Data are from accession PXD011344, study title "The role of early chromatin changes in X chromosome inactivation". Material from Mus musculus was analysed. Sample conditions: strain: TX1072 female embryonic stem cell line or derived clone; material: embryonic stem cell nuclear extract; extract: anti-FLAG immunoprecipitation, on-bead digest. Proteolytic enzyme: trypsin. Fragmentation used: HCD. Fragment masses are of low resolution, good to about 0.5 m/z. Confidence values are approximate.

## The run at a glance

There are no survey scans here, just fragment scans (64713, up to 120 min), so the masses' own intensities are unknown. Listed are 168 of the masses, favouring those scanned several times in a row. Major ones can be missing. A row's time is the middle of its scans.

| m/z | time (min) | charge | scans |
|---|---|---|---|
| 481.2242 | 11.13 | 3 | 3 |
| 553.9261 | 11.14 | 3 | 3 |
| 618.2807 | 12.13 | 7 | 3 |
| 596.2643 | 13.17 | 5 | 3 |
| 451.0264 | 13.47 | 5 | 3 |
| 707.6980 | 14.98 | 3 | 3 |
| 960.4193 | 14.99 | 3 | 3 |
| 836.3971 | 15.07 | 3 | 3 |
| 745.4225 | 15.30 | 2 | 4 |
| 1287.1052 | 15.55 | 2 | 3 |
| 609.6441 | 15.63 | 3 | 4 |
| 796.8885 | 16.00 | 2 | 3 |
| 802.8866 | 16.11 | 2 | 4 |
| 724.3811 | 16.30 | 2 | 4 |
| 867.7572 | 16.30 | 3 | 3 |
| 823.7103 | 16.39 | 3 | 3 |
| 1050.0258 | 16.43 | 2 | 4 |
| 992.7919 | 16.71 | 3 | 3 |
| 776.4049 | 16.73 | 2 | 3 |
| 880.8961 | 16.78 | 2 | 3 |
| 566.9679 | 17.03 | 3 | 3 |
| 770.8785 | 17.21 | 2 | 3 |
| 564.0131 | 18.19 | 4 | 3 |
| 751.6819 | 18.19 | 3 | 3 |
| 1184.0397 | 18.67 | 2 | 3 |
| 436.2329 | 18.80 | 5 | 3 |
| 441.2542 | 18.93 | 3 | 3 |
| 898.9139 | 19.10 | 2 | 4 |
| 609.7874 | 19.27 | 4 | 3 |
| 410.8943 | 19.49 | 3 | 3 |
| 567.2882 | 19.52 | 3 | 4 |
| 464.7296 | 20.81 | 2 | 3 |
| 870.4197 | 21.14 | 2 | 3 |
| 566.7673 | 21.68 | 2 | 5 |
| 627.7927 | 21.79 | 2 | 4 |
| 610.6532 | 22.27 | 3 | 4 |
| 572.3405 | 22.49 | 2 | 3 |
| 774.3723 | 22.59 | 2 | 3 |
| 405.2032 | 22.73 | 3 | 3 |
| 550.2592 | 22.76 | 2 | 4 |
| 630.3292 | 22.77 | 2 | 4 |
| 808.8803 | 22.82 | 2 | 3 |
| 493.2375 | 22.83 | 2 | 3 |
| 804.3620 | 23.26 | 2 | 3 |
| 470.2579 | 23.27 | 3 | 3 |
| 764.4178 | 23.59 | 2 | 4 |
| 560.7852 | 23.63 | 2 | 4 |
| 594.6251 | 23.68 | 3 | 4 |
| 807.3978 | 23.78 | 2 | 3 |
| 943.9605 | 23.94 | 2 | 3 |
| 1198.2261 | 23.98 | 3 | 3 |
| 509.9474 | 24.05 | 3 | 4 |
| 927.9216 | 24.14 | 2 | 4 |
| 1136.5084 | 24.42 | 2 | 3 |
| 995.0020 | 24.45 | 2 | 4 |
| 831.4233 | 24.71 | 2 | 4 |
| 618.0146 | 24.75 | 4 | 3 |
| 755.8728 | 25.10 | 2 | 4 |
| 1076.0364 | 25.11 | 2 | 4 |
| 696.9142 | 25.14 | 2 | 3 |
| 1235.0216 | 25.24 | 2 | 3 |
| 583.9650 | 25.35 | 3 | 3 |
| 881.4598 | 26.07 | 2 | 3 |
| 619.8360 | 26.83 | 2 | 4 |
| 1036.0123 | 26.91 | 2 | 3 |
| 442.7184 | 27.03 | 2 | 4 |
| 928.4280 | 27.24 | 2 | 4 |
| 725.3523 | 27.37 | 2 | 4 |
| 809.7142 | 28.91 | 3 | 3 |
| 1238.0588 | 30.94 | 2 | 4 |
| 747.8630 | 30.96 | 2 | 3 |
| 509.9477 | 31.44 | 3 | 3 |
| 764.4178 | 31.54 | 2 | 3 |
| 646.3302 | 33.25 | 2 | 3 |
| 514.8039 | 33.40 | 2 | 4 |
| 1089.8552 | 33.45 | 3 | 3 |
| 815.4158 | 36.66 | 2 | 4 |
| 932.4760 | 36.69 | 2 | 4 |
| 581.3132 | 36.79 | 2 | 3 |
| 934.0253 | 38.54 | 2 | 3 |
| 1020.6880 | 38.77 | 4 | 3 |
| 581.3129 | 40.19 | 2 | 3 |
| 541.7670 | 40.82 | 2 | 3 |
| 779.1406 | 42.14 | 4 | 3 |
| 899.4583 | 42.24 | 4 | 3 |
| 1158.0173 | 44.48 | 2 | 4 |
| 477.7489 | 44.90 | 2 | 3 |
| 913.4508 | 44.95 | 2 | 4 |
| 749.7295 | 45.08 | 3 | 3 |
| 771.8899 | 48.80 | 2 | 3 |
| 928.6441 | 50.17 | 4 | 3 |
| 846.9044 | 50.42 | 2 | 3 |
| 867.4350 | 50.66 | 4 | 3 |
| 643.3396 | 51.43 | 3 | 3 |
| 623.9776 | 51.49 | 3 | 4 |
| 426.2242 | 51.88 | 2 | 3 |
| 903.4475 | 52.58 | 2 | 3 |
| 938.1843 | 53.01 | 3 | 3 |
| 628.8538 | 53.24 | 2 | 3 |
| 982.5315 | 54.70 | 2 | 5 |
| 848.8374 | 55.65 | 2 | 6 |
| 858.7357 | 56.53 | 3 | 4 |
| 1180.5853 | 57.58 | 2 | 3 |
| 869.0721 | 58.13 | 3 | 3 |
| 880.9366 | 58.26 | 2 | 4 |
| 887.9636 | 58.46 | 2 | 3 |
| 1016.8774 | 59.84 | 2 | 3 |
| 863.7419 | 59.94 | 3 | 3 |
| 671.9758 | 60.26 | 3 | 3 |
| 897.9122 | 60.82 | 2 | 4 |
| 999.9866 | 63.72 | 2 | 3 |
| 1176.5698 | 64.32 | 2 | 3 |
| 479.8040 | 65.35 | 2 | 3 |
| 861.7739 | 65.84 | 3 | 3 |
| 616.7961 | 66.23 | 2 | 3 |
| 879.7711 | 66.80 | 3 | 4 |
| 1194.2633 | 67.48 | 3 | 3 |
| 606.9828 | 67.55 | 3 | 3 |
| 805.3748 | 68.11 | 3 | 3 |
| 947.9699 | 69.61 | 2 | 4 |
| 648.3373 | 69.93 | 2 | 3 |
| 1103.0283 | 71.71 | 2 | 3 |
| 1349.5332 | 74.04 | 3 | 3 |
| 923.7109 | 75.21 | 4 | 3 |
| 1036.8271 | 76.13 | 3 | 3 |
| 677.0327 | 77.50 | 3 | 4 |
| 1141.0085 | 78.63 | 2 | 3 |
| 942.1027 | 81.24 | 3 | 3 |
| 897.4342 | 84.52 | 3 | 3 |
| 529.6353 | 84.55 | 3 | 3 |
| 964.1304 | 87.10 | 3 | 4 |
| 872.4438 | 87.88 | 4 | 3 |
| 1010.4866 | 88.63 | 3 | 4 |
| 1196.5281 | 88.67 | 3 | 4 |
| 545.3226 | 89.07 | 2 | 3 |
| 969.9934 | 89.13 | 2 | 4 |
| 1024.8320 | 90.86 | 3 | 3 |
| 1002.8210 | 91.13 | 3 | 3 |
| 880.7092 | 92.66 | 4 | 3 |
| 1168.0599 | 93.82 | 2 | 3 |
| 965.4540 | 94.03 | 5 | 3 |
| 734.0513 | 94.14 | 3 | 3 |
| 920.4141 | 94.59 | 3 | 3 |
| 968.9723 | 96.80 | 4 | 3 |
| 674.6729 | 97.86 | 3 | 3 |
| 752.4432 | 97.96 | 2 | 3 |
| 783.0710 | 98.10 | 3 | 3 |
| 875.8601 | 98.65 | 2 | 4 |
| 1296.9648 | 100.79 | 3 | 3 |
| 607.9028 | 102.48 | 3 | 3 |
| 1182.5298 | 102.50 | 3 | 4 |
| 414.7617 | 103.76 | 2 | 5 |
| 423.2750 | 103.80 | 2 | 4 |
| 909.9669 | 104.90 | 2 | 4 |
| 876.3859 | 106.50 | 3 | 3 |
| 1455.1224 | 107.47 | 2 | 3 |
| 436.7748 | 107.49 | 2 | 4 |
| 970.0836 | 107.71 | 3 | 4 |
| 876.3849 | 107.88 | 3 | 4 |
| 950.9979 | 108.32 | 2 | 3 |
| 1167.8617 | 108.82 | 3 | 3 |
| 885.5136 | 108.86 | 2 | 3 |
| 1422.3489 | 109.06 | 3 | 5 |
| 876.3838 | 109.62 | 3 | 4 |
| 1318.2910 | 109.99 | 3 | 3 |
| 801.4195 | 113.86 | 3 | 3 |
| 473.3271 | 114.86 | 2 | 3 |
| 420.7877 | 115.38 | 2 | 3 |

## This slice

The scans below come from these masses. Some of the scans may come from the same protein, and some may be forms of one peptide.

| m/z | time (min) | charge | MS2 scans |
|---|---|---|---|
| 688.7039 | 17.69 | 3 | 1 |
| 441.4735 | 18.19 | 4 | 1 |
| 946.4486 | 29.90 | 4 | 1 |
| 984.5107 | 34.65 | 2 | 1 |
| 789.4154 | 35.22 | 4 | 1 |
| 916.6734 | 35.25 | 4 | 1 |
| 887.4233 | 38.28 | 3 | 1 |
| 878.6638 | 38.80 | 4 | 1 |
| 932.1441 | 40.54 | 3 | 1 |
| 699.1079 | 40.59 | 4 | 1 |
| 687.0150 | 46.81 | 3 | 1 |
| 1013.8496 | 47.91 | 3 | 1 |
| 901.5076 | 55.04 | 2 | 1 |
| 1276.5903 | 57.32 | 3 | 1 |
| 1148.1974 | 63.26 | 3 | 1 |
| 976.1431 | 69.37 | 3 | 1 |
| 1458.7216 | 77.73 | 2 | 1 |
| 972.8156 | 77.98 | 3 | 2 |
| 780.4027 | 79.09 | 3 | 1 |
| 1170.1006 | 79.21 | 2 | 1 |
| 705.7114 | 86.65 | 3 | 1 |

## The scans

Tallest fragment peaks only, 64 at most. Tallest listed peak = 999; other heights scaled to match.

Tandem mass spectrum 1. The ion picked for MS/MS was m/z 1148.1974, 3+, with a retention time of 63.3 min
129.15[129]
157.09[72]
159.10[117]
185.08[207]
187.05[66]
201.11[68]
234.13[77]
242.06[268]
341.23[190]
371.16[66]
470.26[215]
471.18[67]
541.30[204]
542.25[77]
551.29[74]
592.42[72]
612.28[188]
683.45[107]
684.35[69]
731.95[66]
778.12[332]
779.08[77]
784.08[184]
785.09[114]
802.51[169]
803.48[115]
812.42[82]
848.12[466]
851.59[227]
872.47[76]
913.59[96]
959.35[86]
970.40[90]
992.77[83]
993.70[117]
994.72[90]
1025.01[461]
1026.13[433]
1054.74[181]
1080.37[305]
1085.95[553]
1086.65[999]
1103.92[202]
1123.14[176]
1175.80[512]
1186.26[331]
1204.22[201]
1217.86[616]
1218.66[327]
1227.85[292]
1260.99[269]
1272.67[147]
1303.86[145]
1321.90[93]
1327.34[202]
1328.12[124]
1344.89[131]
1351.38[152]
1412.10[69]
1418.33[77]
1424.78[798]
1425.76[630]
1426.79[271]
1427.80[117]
Peak assignments: none
Assignment: unassigned

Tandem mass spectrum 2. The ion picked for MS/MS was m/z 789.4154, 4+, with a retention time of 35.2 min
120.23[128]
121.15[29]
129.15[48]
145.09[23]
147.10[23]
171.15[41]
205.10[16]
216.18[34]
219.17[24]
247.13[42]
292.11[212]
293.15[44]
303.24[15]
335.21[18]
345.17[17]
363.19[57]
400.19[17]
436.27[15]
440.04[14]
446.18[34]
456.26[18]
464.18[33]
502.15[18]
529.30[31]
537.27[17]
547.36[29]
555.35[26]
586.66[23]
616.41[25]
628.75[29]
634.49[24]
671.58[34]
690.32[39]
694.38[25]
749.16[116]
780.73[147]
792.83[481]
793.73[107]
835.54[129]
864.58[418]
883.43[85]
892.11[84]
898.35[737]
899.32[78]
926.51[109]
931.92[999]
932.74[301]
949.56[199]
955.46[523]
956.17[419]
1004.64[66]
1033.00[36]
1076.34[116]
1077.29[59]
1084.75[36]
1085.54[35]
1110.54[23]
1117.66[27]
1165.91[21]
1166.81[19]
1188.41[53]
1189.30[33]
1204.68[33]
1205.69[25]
Peak assignments: none
Assignment: unidentified

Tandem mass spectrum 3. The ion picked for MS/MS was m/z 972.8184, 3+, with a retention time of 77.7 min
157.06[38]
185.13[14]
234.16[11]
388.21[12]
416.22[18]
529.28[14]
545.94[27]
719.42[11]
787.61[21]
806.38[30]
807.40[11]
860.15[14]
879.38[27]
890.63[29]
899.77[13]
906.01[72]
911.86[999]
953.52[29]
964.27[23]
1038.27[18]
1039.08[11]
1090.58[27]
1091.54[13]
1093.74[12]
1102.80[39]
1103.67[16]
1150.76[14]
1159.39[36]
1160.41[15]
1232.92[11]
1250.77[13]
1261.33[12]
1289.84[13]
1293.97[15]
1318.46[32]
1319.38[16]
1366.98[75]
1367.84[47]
Peak assignments: y8 (806.38); y10 (1090.58); y10²⁺ (545.94); y14²⁺ (787.61); y19²⁺ (1102.80); y20²⁺ (1159.39); y24²⁺ (1318.46); y24³⁺ (879.38); y25²⁺ (1366.98); y25³⁺ (911.86); a2 (157.06); y8 isotope (807.40); y10 isotope (1091.54)
Assignment: ALPGGGFIEEEKDELLQHFSATNQASK, probability 0.99

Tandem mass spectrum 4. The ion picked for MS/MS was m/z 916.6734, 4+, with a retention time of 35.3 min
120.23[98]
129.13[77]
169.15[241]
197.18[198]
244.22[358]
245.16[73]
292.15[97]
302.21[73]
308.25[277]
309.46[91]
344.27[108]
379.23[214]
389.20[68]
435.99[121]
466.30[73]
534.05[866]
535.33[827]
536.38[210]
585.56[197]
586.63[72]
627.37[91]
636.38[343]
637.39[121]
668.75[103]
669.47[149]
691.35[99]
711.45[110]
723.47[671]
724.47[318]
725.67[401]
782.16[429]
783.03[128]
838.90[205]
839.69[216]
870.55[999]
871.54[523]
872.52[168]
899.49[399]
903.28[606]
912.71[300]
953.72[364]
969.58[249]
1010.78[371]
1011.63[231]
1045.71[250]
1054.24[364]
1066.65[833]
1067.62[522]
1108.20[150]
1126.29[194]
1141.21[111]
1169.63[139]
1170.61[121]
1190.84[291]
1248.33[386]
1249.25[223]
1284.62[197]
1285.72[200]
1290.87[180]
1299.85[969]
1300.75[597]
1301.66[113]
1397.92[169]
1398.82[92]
Peak assignments: y2 (244.22); y5 (535.33); y6 (636.38); y7 (723.47); y8 (870.55); y8²⁺ (435.99); y9 (969.58); y10 (1066.65); y10²⁺ (534.05); y11 (1169.63); y11²⁺ (585.56); y12 (1284.62); y22²⁺ (1108.20); b3 (308.25); b4 (379.23); b5 (466.30); b14²⁺ (725.67); b15²⁺ (782.16); b16²⁺ (838.90); b17²⁺ (903.28); b18²⁺ (953.72); b20²⁺ (1010.78); b21²⁺ (1054.24); b23²⁺ (1126.29); b24²⁺ (1190.84); b25²⁺ (1248.33); b26²⁺ (1299.85); b27³⁺ (899.49); b28²⁺ (1397.92); b34³⁺ (1141.21); y1-H2O (129.13); imm F (120.23); y5 isotope (536.38); y6 isotope (637.39); y7 isotope (724.47); y8 isotope (871.54); y10 isotope (1067.62); y11 isotope (1170.61); y12 isotope (1285.72)
Assignment: LGHASTNQSDTSHLLNQTGGSSGEDCPVFSTPGHPK, probability 0.99

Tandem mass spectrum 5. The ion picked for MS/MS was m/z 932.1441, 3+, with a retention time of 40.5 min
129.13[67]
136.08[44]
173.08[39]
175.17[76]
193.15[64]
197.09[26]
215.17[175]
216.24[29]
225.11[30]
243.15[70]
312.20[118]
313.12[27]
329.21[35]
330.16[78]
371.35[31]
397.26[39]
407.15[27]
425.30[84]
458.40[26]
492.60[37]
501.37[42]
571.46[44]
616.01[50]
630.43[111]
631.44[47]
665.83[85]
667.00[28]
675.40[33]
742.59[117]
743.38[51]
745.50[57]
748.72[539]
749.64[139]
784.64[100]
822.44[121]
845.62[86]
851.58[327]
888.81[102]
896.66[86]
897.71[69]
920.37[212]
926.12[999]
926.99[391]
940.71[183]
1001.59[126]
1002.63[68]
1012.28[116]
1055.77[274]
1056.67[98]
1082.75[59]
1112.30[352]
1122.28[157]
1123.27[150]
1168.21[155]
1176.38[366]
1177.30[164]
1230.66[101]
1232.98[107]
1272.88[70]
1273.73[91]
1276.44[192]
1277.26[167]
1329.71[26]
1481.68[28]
Peak assignments: y1 (175.17); y5 (630.43); y6 (745.50); y8 (1001.59); y8²⁺ (501.37); y10 (1230.66); y10²⁺ (616.01); y11 (1329.71); y15²⁺ (940.71); y17²⁺ (1055.77); y18²⁺ (1112.30); y19²⁺ (1176.38); y19³⁺ (784.64); y20²⁺ (1232.98); y20³⁺ (822.44); y21²⁺ (1276.44); y21³⁺ (851.58); b2 (243.15); b3 (330.16); b5 (571.46); b18²⁺ (1082.75); y3-H2O (371.35); b2-H2O (225.11); b3-H2O (312.20); b4-H2O (425.30); a2 (215.17); y11²⁺ or y16³⁺ (665.83); y22³⁺ or b15-NH3²⁺ (888.81); parent-H2O³⁺ (926.12); y5 isotope (631.44); y8 isotope (1002.63)
Assignment: ELSIQIDDERQHVNDQKDQLTLR with an M+1 precursor, probability 0.99

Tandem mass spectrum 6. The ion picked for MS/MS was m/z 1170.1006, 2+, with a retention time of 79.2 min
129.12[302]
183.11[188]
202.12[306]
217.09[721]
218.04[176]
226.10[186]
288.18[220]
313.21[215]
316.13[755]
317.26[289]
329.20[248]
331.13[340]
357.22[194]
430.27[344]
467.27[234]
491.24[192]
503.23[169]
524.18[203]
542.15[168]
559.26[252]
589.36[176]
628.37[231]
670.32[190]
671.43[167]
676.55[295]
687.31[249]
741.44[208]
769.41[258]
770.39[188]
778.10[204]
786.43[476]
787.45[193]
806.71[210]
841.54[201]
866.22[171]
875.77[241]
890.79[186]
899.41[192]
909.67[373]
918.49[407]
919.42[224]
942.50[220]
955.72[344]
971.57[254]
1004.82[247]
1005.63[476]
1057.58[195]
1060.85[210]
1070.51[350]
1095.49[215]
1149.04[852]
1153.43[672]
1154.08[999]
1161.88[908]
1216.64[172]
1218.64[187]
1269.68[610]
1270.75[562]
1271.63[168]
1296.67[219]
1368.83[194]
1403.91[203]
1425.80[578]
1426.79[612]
Peak assignments: y3 (329.20); y5 (589.36); y6 (676.55); y8 (918.49); y9 (1005.63); y11 (1269.68); y12 (1368.83); y13 (1425.80); y17²⁺ (955.72); b2 (202.12); b3 (331.13); b4 (430.27); b5 (559.26); b6 (687.31); b7 (786.43); b9 (971.57); b10 (1070.51); b3-H2O (313.21); b6-NH3 (670.32); b7-NH3 (769.41); y8 isotope (919.42); y11 isotope (1270.75); y13 isotope (1426.79)
Assignment: NSEVEQVKGVTYSLESFLGPR, probability 0.99

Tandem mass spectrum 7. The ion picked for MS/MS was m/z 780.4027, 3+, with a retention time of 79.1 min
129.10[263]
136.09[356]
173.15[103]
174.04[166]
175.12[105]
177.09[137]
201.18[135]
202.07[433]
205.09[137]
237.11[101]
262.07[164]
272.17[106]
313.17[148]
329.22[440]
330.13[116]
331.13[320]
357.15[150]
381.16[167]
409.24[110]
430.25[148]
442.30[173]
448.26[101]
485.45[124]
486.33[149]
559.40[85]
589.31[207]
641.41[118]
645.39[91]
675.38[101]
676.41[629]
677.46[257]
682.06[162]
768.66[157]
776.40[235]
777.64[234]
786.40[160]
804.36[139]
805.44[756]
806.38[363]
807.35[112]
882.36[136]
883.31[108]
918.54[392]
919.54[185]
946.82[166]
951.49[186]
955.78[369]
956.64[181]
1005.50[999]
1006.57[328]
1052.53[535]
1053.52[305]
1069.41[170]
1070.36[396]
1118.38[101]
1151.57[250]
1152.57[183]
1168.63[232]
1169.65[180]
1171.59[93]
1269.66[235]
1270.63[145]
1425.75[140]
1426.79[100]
Same neutral mass as scan 6, at another charge and at about the same time. Recurring here: scan 6's y3, y5, y6, y8, y9, y11, y13 and y17²⁺.
Peak assignments: y1 (175.12); y2 (272.17); y3 (329.22); y4 (442.30); y5 (589.31); y6 (676.41); y7 (805.44); y8 (918.54); y9 (1005.50); y10 (1168.63); y11 (1269.66); y13 (1425.75); y17²⁺ (955.78); b2 (202.07); b3 (331.13); b4 (430.25); b5 (559.40); b7 (786.40); b9²⁺ (486.33); b11 (1171.59); y10-NH3 (1151.57); b3-H2O (313.17); b10-H2O (1052.53); a2 (174.04); imm Y (136.09); y6 isotope (677.46); y7 isotope (806.38); y8 isotope (919.54); y9 isotope (1006.57); b10-H2O isotope (1053.52); y10-NH3 isotope (1152.57); y10 isotope (1169.65); y11 isotope (1270.63); y13 isotope (1426.79)
Assignment: NSEVEQVKGVTYSLESFLGPR, probability 0.99

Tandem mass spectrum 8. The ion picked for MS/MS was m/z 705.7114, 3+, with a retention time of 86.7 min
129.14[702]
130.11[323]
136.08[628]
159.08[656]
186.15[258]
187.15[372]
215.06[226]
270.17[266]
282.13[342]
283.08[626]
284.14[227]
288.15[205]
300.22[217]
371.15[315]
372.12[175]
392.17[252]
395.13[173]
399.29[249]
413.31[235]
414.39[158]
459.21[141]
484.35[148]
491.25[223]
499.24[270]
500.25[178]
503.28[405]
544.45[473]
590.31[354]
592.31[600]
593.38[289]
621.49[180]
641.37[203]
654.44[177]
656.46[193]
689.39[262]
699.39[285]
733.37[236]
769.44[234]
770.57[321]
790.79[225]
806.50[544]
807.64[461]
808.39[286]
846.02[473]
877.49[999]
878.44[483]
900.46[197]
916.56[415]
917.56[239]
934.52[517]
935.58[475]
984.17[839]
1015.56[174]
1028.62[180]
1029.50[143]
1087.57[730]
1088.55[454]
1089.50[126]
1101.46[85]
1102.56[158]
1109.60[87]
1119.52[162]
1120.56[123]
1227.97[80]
Peak assignments: y5 (503.28); y6 (590.31); y7 (689.39); y9 (877.49); y11 (1087.57); y11²⁺ (544.45); b2 (187.15); b3 (300.22); b4 (399.29); b6 (641.37); b7 (769.44); b8 (900.46); b9 (1028.62); b18²⁺ (934.52); y1-H2O (129.14); b3-H2O (282.13); a2 (159.08); a5 (484.35); y9 isotope (878.44); b9 isotope (1029.50); y11 isotope (1088.55)
Assignment: VSLVLEQMQPLGMVSPASTK, probability 0.99

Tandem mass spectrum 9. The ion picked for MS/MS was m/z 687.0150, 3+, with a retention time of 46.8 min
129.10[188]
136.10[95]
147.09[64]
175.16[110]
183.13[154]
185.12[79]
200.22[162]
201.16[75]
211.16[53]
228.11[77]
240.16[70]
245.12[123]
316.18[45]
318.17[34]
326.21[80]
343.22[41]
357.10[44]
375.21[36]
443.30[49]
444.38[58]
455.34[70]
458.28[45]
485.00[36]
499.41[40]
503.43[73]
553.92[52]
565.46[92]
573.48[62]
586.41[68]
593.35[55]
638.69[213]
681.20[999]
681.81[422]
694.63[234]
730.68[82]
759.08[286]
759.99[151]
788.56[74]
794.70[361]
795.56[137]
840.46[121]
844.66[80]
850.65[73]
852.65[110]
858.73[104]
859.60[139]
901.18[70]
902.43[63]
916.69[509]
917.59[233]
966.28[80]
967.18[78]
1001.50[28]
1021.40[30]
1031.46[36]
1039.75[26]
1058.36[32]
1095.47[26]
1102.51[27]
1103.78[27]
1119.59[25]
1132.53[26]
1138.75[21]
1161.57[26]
Peak assignments: y1 (147.09); y4 (503.43); y9²⁺ (565.46); y11²⁺ (694.63); y12²⁺ (759.08); y13²⁺ (794.70); y14²⁺ (858.73); y15²⁺ (916.69); y16²⁺ (966.28); b2 (228.11); b3 (343.22); y1-H2O (129.10); b2-NH3 (211.16); b3-NH3 (326.21); a2 (200.22); parent-H2O³⁺ (681.20)
Assignment: QVDEAEEEIERLDSLRK, probability 0.99

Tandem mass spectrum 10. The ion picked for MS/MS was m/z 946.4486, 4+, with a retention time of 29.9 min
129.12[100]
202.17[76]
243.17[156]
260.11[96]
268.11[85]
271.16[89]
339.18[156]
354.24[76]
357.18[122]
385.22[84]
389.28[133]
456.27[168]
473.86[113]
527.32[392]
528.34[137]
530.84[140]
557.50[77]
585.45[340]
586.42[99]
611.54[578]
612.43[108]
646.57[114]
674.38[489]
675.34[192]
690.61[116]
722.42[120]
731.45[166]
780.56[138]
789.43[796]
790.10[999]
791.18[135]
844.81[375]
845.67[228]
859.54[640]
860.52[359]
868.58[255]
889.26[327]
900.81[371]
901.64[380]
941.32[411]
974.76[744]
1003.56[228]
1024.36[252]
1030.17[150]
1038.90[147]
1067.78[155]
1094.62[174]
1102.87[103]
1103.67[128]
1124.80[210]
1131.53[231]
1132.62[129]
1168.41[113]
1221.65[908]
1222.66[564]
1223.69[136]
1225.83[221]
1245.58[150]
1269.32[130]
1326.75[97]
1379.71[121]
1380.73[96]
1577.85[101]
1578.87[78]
Peak assignments: y3 (389.28); y5 (585.45); y6 (722.42); y11 (1221.65); y11²⁺ (611.54); y13 (1379.71); y13²⁺ (690.61); y15 (1577.85); y15²⁺ (789.43); y17²⁺ (889.26); y19²⁺ (974.76); y20²⁺ (1024.36); y21²⁺ (1067.78); y23²⁺ (1168.41); y24²⁺ (1225.83); y25²⁺ (1269.32); b2 (271.16); b3 (385.22); b4 (456.27); b5 (527.32); b6 (674.38); b7 (731.45); b8 (859.54); b9²⁺ (473.86); b10 (1003.56); b11²⁺ (530.84); b12 (1131.53); b18²⁺ (868.58); b22²⁺ (1038.90); y1-H2O (129.12); b12-H2O²⁺ (557.50); b22-H2O²⁺ (1030.17); a2 (243.17); y22²⁺ or y10 (1124.80); b13 or b26²⁺ (1245.58); b5 isotope (528.34); y5 isotope (586.42); b6 isotope (675.34); b8 isotope (860.52); b12 isotope (1132.62); y11 isotope (1222.66); y13 isotope (1380.73); y15 isotope (1578.87)
Assignment: NRNAAFGQSGGANSDSNSVGNAQPTSAPSVESHPVLEK with an M+1 precursor, probability 0.70; else NRNAAFGQSGGANSDSNSVGNAQ[Deamidated]PTSAPSVESHPVLEK, probability 0.15; else something else, probability 0.15

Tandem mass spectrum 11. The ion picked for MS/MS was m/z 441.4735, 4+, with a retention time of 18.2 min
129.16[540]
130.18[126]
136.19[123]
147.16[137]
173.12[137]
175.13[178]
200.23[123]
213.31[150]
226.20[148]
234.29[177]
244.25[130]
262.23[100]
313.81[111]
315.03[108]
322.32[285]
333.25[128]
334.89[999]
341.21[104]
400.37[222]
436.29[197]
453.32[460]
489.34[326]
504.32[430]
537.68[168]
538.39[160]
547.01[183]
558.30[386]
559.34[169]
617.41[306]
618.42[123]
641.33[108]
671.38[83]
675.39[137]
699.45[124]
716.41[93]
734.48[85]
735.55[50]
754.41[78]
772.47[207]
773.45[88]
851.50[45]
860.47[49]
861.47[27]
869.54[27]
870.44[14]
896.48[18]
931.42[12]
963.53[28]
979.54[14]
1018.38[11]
Peak assignments: y1 (175.13); y4 (504.32); y5 (617.41); y7 (860.47); y8 (963.53); y9²⁺ (547.01); b5 (558.30); b6 (671.38); b9 (1018.38); b5 isotope (559.34); y5 isotope (618.42); y7 isotope (861.47)
Assignment: SARQDLECDKISLER, probability 0.99

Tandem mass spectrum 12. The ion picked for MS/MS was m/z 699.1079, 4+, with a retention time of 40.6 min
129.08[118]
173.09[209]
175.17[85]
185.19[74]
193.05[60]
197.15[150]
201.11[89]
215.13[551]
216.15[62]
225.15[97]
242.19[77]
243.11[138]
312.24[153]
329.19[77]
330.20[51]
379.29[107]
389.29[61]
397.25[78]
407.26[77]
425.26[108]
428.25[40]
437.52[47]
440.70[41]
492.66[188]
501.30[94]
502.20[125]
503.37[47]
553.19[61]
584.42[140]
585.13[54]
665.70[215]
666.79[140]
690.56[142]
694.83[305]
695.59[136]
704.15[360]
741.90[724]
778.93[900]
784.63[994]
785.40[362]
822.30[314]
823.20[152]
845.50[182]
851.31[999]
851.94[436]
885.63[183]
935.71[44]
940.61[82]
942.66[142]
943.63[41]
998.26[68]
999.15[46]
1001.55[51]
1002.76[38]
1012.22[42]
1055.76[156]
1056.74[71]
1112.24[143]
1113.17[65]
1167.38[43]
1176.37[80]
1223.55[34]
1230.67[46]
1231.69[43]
Peak assignments: y1 (175.17); y3 (389.29); y4 (502.20); y7²⁺ (437.52); y8 (1001.55); y8²⁺ (501.30); y10 (1230.67); y14³⁺ (584.42); y15²⁺ (940.61); y16²⁺ (998.26); y17²⁺ (1055.76); y17³⁺ (704.15); y18²⁺ (1112.24); y18³⁺ (741.90); y19²⁺ (1176.37); y19³⁺ (784.63); y20³⁺ (822.30); y21³⁺ (851.31); b2 (243.11); b2-H2O (225.15); b3-H2O (312.24); b4-H2O (425.26); b5-H2O (553.19); a2 (215.13); y11²⁺ or y16³⁺ (665.70); parent-H2O⁴⁺ (694.83); y4 isotope (503.37); y10 isotope (1231.69)
Assignment: ELSIQIDDERQHVNDQKDQLTLR, probability 0.99

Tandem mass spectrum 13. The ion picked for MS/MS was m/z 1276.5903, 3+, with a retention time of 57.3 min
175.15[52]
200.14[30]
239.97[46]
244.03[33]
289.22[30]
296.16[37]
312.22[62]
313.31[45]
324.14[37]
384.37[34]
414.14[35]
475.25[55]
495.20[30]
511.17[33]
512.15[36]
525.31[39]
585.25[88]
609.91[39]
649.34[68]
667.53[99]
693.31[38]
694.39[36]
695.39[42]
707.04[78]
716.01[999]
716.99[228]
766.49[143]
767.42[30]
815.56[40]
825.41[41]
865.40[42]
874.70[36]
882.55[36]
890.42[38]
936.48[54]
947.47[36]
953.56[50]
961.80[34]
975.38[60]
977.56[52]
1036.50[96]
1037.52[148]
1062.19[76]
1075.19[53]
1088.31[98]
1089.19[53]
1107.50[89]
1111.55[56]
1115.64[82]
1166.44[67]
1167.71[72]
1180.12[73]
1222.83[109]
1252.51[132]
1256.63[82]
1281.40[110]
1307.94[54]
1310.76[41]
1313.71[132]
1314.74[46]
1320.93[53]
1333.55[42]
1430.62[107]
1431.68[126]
Peak assignments: y1 (175.15); y2 (289.22); y4 (475.25); y6 (649.34); y8 (865.40); y10 (1036.50); y11 (1107.50); y13 (1333.55); y13²⁺ (667.53); y14 (1430.62); y14²⁺ (716.01); y15²⁺ (766.49); b2 (200.14); b4 (384.37); b9 (953.56); b13 (1310.76); b3-NH3 (296.16); b5-NH3 (495.20); b7-H2O (693.31); b9-NH3 (936.48); b12-NH3 (1222.83)
Assignment: QAIAQQAELSQAALEEGGSNNSVTPPEAGNTDSSGENR, probability 0.90

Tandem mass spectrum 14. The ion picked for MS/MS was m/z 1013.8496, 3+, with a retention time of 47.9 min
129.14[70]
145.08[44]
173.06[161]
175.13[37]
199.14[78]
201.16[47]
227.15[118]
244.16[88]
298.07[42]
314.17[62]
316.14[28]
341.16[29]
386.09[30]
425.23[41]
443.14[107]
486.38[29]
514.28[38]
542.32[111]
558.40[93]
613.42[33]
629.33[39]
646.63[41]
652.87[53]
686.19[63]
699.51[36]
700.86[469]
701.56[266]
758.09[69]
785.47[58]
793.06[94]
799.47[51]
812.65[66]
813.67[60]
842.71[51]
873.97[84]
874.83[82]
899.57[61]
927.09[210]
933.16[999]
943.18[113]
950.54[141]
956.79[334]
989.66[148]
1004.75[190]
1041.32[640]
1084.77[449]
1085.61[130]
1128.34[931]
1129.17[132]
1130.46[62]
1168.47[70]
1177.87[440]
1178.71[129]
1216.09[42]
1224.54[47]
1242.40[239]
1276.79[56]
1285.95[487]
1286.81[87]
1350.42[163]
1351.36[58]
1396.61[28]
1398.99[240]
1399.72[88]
Peak assignments: y1 (175.13); y10²⁺ (558.40); y13²⁺ (700.86); y15²⁺ (793.06); y16²⁺ (842.71); y17²⁺ (899.57); y18²⁺ (943.18); y20²⁺ (1041.32); y21²⁺ (1084.77); y22²⁺ (1128.34); y23²⁺ (1177.87); y25²⁺ (1285.95); y26²⁺ (1350.42); y27²⁺ (1398.99); y27³⁺ (933.16); y28³⁺ (956.79); b2 (173.06); b3 (244.16); b4 (341.16); b7 (686.19); y25-H2O²⁺ (1276.79); b13-H2O (1224.54); a2 (145.08); y24²⁺ or b13 (1242.40)
Assignment: TAAPESEVSSPVSNVAIPSTPQSTGVNTRR, probability 0.99

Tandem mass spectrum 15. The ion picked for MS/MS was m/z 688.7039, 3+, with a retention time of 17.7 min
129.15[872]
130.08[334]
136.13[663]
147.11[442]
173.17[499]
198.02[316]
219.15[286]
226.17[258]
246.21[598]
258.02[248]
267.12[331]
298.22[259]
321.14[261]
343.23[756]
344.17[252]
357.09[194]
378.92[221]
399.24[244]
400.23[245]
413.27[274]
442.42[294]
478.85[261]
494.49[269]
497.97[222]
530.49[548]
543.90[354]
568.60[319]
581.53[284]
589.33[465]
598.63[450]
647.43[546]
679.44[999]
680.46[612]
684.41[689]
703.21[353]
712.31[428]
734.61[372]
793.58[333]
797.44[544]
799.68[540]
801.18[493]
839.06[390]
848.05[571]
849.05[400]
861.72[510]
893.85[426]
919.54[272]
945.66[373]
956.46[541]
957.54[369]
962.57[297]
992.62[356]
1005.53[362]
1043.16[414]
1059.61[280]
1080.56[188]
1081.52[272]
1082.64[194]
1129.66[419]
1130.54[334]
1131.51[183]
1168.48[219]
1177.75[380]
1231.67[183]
Peak assignments: y1 (147.11); y2 (246.21); y3 (343.23); y4 (442.42); y6 (684.41); y7 (797.44); y7²⁺ (399.24); y9 (1059.61); y9²⁺ (530.49); y15²⁺ (801.18); y17²⁺ (893.85); b10 (1005.53); b11 (1168.48); b16²⁺ (861.72); y1-H2O (129.15); b10-H2O²⁺ (494.49); imm Y (136.13)
Assignment: MM[Oxidation]GKPQTSGAYVLNKVPVK, probability 0.75; else M[Oxidation]MGKPQTSGAYVLNKVPVK, probability 0.25

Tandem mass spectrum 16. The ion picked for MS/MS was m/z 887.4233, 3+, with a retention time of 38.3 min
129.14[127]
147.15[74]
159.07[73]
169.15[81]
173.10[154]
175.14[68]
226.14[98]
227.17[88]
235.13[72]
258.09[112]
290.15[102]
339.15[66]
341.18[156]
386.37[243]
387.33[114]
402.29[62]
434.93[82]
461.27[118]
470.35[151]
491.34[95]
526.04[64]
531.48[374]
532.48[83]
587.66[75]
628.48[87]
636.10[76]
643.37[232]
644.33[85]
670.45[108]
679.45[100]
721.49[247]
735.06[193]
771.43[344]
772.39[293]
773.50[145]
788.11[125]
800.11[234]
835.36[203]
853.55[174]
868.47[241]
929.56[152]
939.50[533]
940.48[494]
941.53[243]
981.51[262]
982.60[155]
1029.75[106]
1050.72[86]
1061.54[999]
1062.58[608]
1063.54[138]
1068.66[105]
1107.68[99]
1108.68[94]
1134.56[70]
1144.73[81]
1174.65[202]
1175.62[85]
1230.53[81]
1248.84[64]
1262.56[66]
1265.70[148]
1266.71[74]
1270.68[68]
Peak assignments: y1 (147.15); y4 (461.27); y6 (721.49); y7 (835.36); y9 (1061.54); y9²⁺ (531.48); y10 (1174.65); b7 (643.37); b10 (868.47); b10²⁺ (434.93); b11 (981.51); b11²⁺ (491.34); b12 (1068.66); b14 (1270.68); b14²⁺ (636.10); b15²⁺ (679.45); y1-H2O (129.14); b15-H2O²⁺ (670.45); b16-H2O²⁺ (735.06); b25-H2O²⁺ (1248.84); b7 isotope (644.33); b11 isotope (982.60); y9 isotope (1062.58); y10 isotope (1175.62)
Assignment: GGNNRGSPGALSSDSELPENPYSQVK, probability 0.90

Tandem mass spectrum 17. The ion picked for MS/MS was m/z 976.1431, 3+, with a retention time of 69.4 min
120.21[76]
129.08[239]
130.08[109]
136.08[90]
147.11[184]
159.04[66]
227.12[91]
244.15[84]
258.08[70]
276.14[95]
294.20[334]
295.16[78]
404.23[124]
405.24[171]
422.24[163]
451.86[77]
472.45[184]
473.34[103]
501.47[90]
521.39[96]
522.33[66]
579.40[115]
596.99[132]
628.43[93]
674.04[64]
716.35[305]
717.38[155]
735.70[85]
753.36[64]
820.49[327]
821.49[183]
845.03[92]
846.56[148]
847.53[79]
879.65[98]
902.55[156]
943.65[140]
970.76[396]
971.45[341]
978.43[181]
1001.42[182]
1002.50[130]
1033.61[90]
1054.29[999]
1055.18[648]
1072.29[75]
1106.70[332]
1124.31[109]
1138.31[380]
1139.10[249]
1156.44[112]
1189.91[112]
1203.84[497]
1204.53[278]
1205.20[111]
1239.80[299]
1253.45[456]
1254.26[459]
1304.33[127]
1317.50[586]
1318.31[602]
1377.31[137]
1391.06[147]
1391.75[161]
Peak assignments: y1 (147.11); y2 (294.20); y3 (422.24); y4 (521.39); y7 (820.49); y10²⁺ (596.99); b2 (244.15); b6 (716.35); b7 (902.55); b7²⁺ (451.86); b8 (1001.42); b8²⁺ (501.47); b17²⁺ (1054.29); b18³⁺ (735.70); b19²⁺ (1138.31); b20²⁺ (1203.84); b21²⁺ (1253.45); b22²⁺ (1317.50); b23²⁺ (1391.06); y1-H2O (129.08); y2-H2O (276.14); y3-H2O (404.23); y3-NH3 (405.24); b2-NH3 (227.12); imm F (120.21); imm W (159.04); b6 isotope (717.38); y7 isotope (821.49); b8 isotope (1002.50)
Assignment: SRQTQDWVLQSFEETRDPAMVQFK, probability 0.99

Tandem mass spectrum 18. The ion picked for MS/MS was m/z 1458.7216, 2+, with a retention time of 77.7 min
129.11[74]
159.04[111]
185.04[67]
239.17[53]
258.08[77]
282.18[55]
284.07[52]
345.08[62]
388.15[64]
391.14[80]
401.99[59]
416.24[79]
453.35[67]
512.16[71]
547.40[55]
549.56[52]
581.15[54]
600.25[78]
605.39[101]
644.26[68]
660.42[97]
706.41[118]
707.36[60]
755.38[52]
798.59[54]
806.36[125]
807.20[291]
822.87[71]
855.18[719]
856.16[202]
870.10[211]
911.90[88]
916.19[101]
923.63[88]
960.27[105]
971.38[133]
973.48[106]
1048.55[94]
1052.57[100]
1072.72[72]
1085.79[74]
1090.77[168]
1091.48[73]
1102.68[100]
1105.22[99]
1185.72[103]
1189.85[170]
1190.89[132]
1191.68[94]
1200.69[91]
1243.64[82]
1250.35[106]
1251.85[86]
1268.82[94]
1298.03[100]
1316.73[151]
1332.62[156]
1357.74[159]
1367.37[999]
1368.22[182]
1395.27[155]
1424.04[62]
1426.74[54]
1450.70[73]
Peak assignments: y5 (547.40); y8 (806.36); y19²⁺ (1102.68); b2 (185.04); b3 (282.18); b6 (453.35); b7 (600.25); b10 (971.38); b22²⁺ (1185.72); y1-H2O (129.11); y4-NH3 (416.24); y13-H2O (1426.74); y25-H2O²⁺ (1357.74); y17²⁺ or b18-H2O²⁺ (973.48); a12 or y11-H2O (1200.69)
Assignment: ALPGGGFIEEEKDELLQHFSATNQASK, probability 0.90

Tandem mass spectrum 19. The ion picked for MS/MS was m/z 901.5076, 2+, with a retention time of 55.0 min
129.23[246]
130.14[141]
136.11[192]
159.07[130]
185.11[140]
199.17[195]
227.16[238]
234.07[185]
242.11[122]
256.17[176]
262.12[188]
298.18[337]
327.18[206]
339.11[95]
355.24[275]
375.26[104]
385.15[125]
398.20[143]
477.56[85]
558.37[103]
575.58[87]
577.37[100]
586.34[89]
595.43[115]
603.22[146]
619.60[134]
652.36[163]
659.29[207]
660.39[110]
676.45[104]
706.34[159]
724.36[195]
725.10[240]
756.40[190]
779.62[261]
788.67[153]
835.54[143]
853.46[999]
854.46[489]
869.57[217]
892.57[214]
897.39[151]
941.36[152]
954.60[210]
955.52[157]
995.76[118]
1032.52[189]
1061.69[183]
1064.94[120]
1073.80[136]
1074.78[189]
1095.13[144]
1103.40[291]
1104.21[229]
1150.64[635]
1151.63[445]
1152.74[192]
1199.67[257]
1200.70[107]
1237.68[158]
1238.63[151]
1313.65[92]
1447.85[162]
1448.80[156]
Peak assignments: y2 (234.07); y7 (659.29); y8 (756.40); y9 (853.46); y10 (954.60); y12 (1150.64); y13 (1237.68); y13²⁺ (619.60); y15 (1447.85); y15²⁺ (724.36); y16²⁺ (788.67); b2 (227.16); b3 (355.24); b6 (652.36); a2 (199.17); a3 (327.18); parent-H2O²⁺ (892.57); y7 isotope (660.39); y9 isotope (854.46); y10 isotope (955.52); y12 isotope (1151.63); y13 isotope (1238.63); y15 isotope (1448.80)
Assignment: LLQPLSPVTPPPPSSGSK, probability 0.99

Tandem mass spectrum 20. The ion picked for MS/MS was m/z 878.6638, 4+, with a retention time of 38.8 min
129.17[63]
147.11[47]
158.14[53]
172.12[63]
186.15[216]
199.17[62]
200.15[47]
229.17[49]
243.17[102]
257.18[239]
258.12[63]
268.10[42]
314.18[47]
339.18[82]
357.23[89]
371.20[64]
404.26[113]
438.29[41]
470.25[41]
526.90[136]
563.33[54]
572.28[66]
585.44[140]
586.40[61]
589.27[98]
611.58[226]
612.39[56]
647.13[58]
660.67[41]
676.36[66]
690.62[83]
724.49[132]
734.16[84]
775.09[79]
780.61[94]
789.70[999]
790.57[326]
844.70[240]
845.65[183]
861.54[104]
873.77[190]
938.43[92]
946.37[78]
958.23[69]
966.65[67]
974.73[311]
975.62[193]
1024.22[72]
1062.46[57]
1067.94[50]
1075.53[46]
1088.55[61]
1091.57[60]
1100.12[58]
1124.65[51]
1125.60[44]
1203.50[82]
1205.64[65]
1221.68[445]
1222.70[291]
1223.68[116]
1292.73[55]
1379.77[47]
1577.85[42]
Peak assignments: y1 (147.11); y5 (585.44); y8 (938.43); y11 (1221.68); y11²⁺ (611.58); y12 (1292.73); y12²⁺ (647.13); y13 (1379.77); y13²⁺ (690.62); y15 (1577.85); y15²⁺ (789.70); y19²⁺ (974.73); y20²⁺ (1024.22); b2 (186.15); b3 (257.18); b4 (404.26); b6 (589.27); b7 (676.36); b10 (861.54); b12 (1062.46); y3-H2O (371.20); b6-NH3 (572.28); a2 (158.14); a3 (229.17); y5 isotope (586.40); y11 isotope (1222.70)
Assignment: NAAFGQSGGANSDSNSVGNAQPTSAPSVESHPVLEK, probability 0.99

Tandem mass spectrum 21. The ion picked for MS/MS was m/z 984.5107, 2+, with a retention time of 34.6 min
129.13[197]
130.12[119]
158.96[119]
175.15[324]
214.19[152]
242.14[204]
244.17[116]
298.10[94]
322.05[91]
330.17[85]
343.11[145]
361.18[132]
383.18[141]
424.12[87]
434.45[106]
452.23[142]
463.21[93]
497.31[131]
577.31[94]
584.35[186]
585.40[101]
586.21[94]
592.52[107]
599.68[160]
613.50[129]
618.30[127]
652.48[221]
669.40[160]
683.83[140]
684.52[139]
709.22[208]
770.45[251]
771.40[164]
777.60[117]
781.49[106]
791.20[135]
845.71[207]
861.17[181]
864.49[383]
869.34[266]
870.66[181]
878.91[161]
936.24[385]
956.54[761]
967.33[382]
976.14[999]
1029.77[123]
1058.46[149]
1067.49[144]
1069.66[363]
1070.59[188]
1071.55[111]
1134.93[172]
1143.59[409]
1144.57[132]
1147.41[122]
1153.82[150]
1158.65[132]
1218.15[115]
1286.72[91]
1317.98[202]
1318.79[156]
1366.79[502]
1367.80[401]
Peak assignments: y1 (175.15); y6 (669.40); y7 (770.45); y9 (956.54); y10 (1069.66); y13 (1366.79); y13²⁺ (683.83); b2 (242.14); b3 (343.11); b4-NH3 (383.18); b6-H2O (584.35); a2 (214.19); y10 isotope (1070.59); y13 isotope (1367.80)
Assignment: QLTGSDPTVISVTGSHVNR, probability 0.99

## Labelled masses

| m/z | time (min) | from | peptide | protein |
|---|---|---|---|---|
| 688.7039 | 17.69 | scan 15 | MM[Oxidation]GKPQTSGAYVLNKVPVK (site uncertain) | Rbm27 |
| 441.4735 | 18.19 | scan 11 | SARQDLECDKISLER | Cgn |
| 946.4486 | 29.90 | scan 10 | NRNAAFGQSGGANSDSNSVGNAQPTSAPSVESHPVLEK with an M+1 precursor (uncertain) | Ythdf1 |
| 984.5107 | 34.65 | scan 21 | QLTGSDPTVISVTGSHVNR | Setd5 |
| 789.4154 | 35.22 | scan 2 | unknown | - |
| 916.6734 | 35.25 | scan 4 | LGHASTNQSDTSHLLNQTGGSSGEDCPVFSTPGHPK | Rbm27 |
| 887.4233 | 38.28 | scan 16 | GGNNRGSPGALSSDSELPENPYSQVK | Cgn |
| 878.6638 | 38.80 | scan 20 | NAAFGQSGGANSDSNSVGNAQPTSAPSVESHPVLEK | Ythdf1 |
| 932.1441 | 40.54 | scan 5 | ELSIQIDDERQHVNDQKDQLTLR with an M+1 precursor | Cgn |
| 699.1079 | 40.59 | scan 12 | ELSIQIDDERQHVNDQKDQLTLR | Cgn |
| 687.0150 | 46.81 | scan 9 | QVDEAEEEIERLDSLRK | Cgn |
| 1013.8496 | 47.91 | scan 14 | TAAPESEVSSPVSNVAIPSTPQSTGVNTRR | Setd5 |
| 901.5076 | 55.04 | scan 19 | LLQPLSPVTPPPPSSGSK | Setd5 |
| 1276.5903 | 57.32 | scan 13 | QAIAQQAELSQAALEEGGSNNSVTPPEAGNTDSSGENR | Setd5 |
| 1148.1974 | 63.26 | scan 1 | unknown | - |
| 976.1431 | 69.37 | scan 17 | SRQTQDWVLQSFEETRDPAMVQFK | Cgn |
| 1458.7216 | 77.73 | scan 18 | ALPGGGFIEEEKDELLQHFSATNQASK | Rbm27 |
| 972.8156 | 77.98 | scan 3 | ALPGGGFIEEEKDELLQHFSATNQASK | Rbm27 |
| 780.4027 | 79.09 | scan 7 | NSEVEQVKGVTYSLESFLGPR | Pisd |
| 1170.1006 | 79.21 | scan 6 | NSEVEQVKGVTYSLESFLGPR | Pisd |
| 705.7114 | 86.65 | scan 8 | VSLVLEQMQPLGMVSPASTK | Cgn |

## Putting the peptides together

- Scans 3, 4, 15 and 18: 3 peptides of RNA-binding protein 27 (Rbm27, Q5SFM8). These scans cover residues 731-749, 752-787 and 977-1003 of its 1060 residues.
- Scans 5, 8, 9, 11, 12, 16 and 17: 6 peptides of Cingulin (Cgn, P59242). These scans cover residues 78-103, 258-281, 325-344, 999-1013, 1072-1094 and 1101-1117 of its 1191 residues.
- Scans 10 and 20: 2 peptides of YTH domain-containing family protein 1 (Ythdf1, P59326). These scans cover residues 333-370 of its 559 residues.
- Scans 13, 14, 19 and 21: 4 peptides of Histone-lysine N-methyltransferase SETD5 (Setd5, Q5XJV7). These scans cover residues 560-589, 635-691 and 847-864 of its 1441 residues.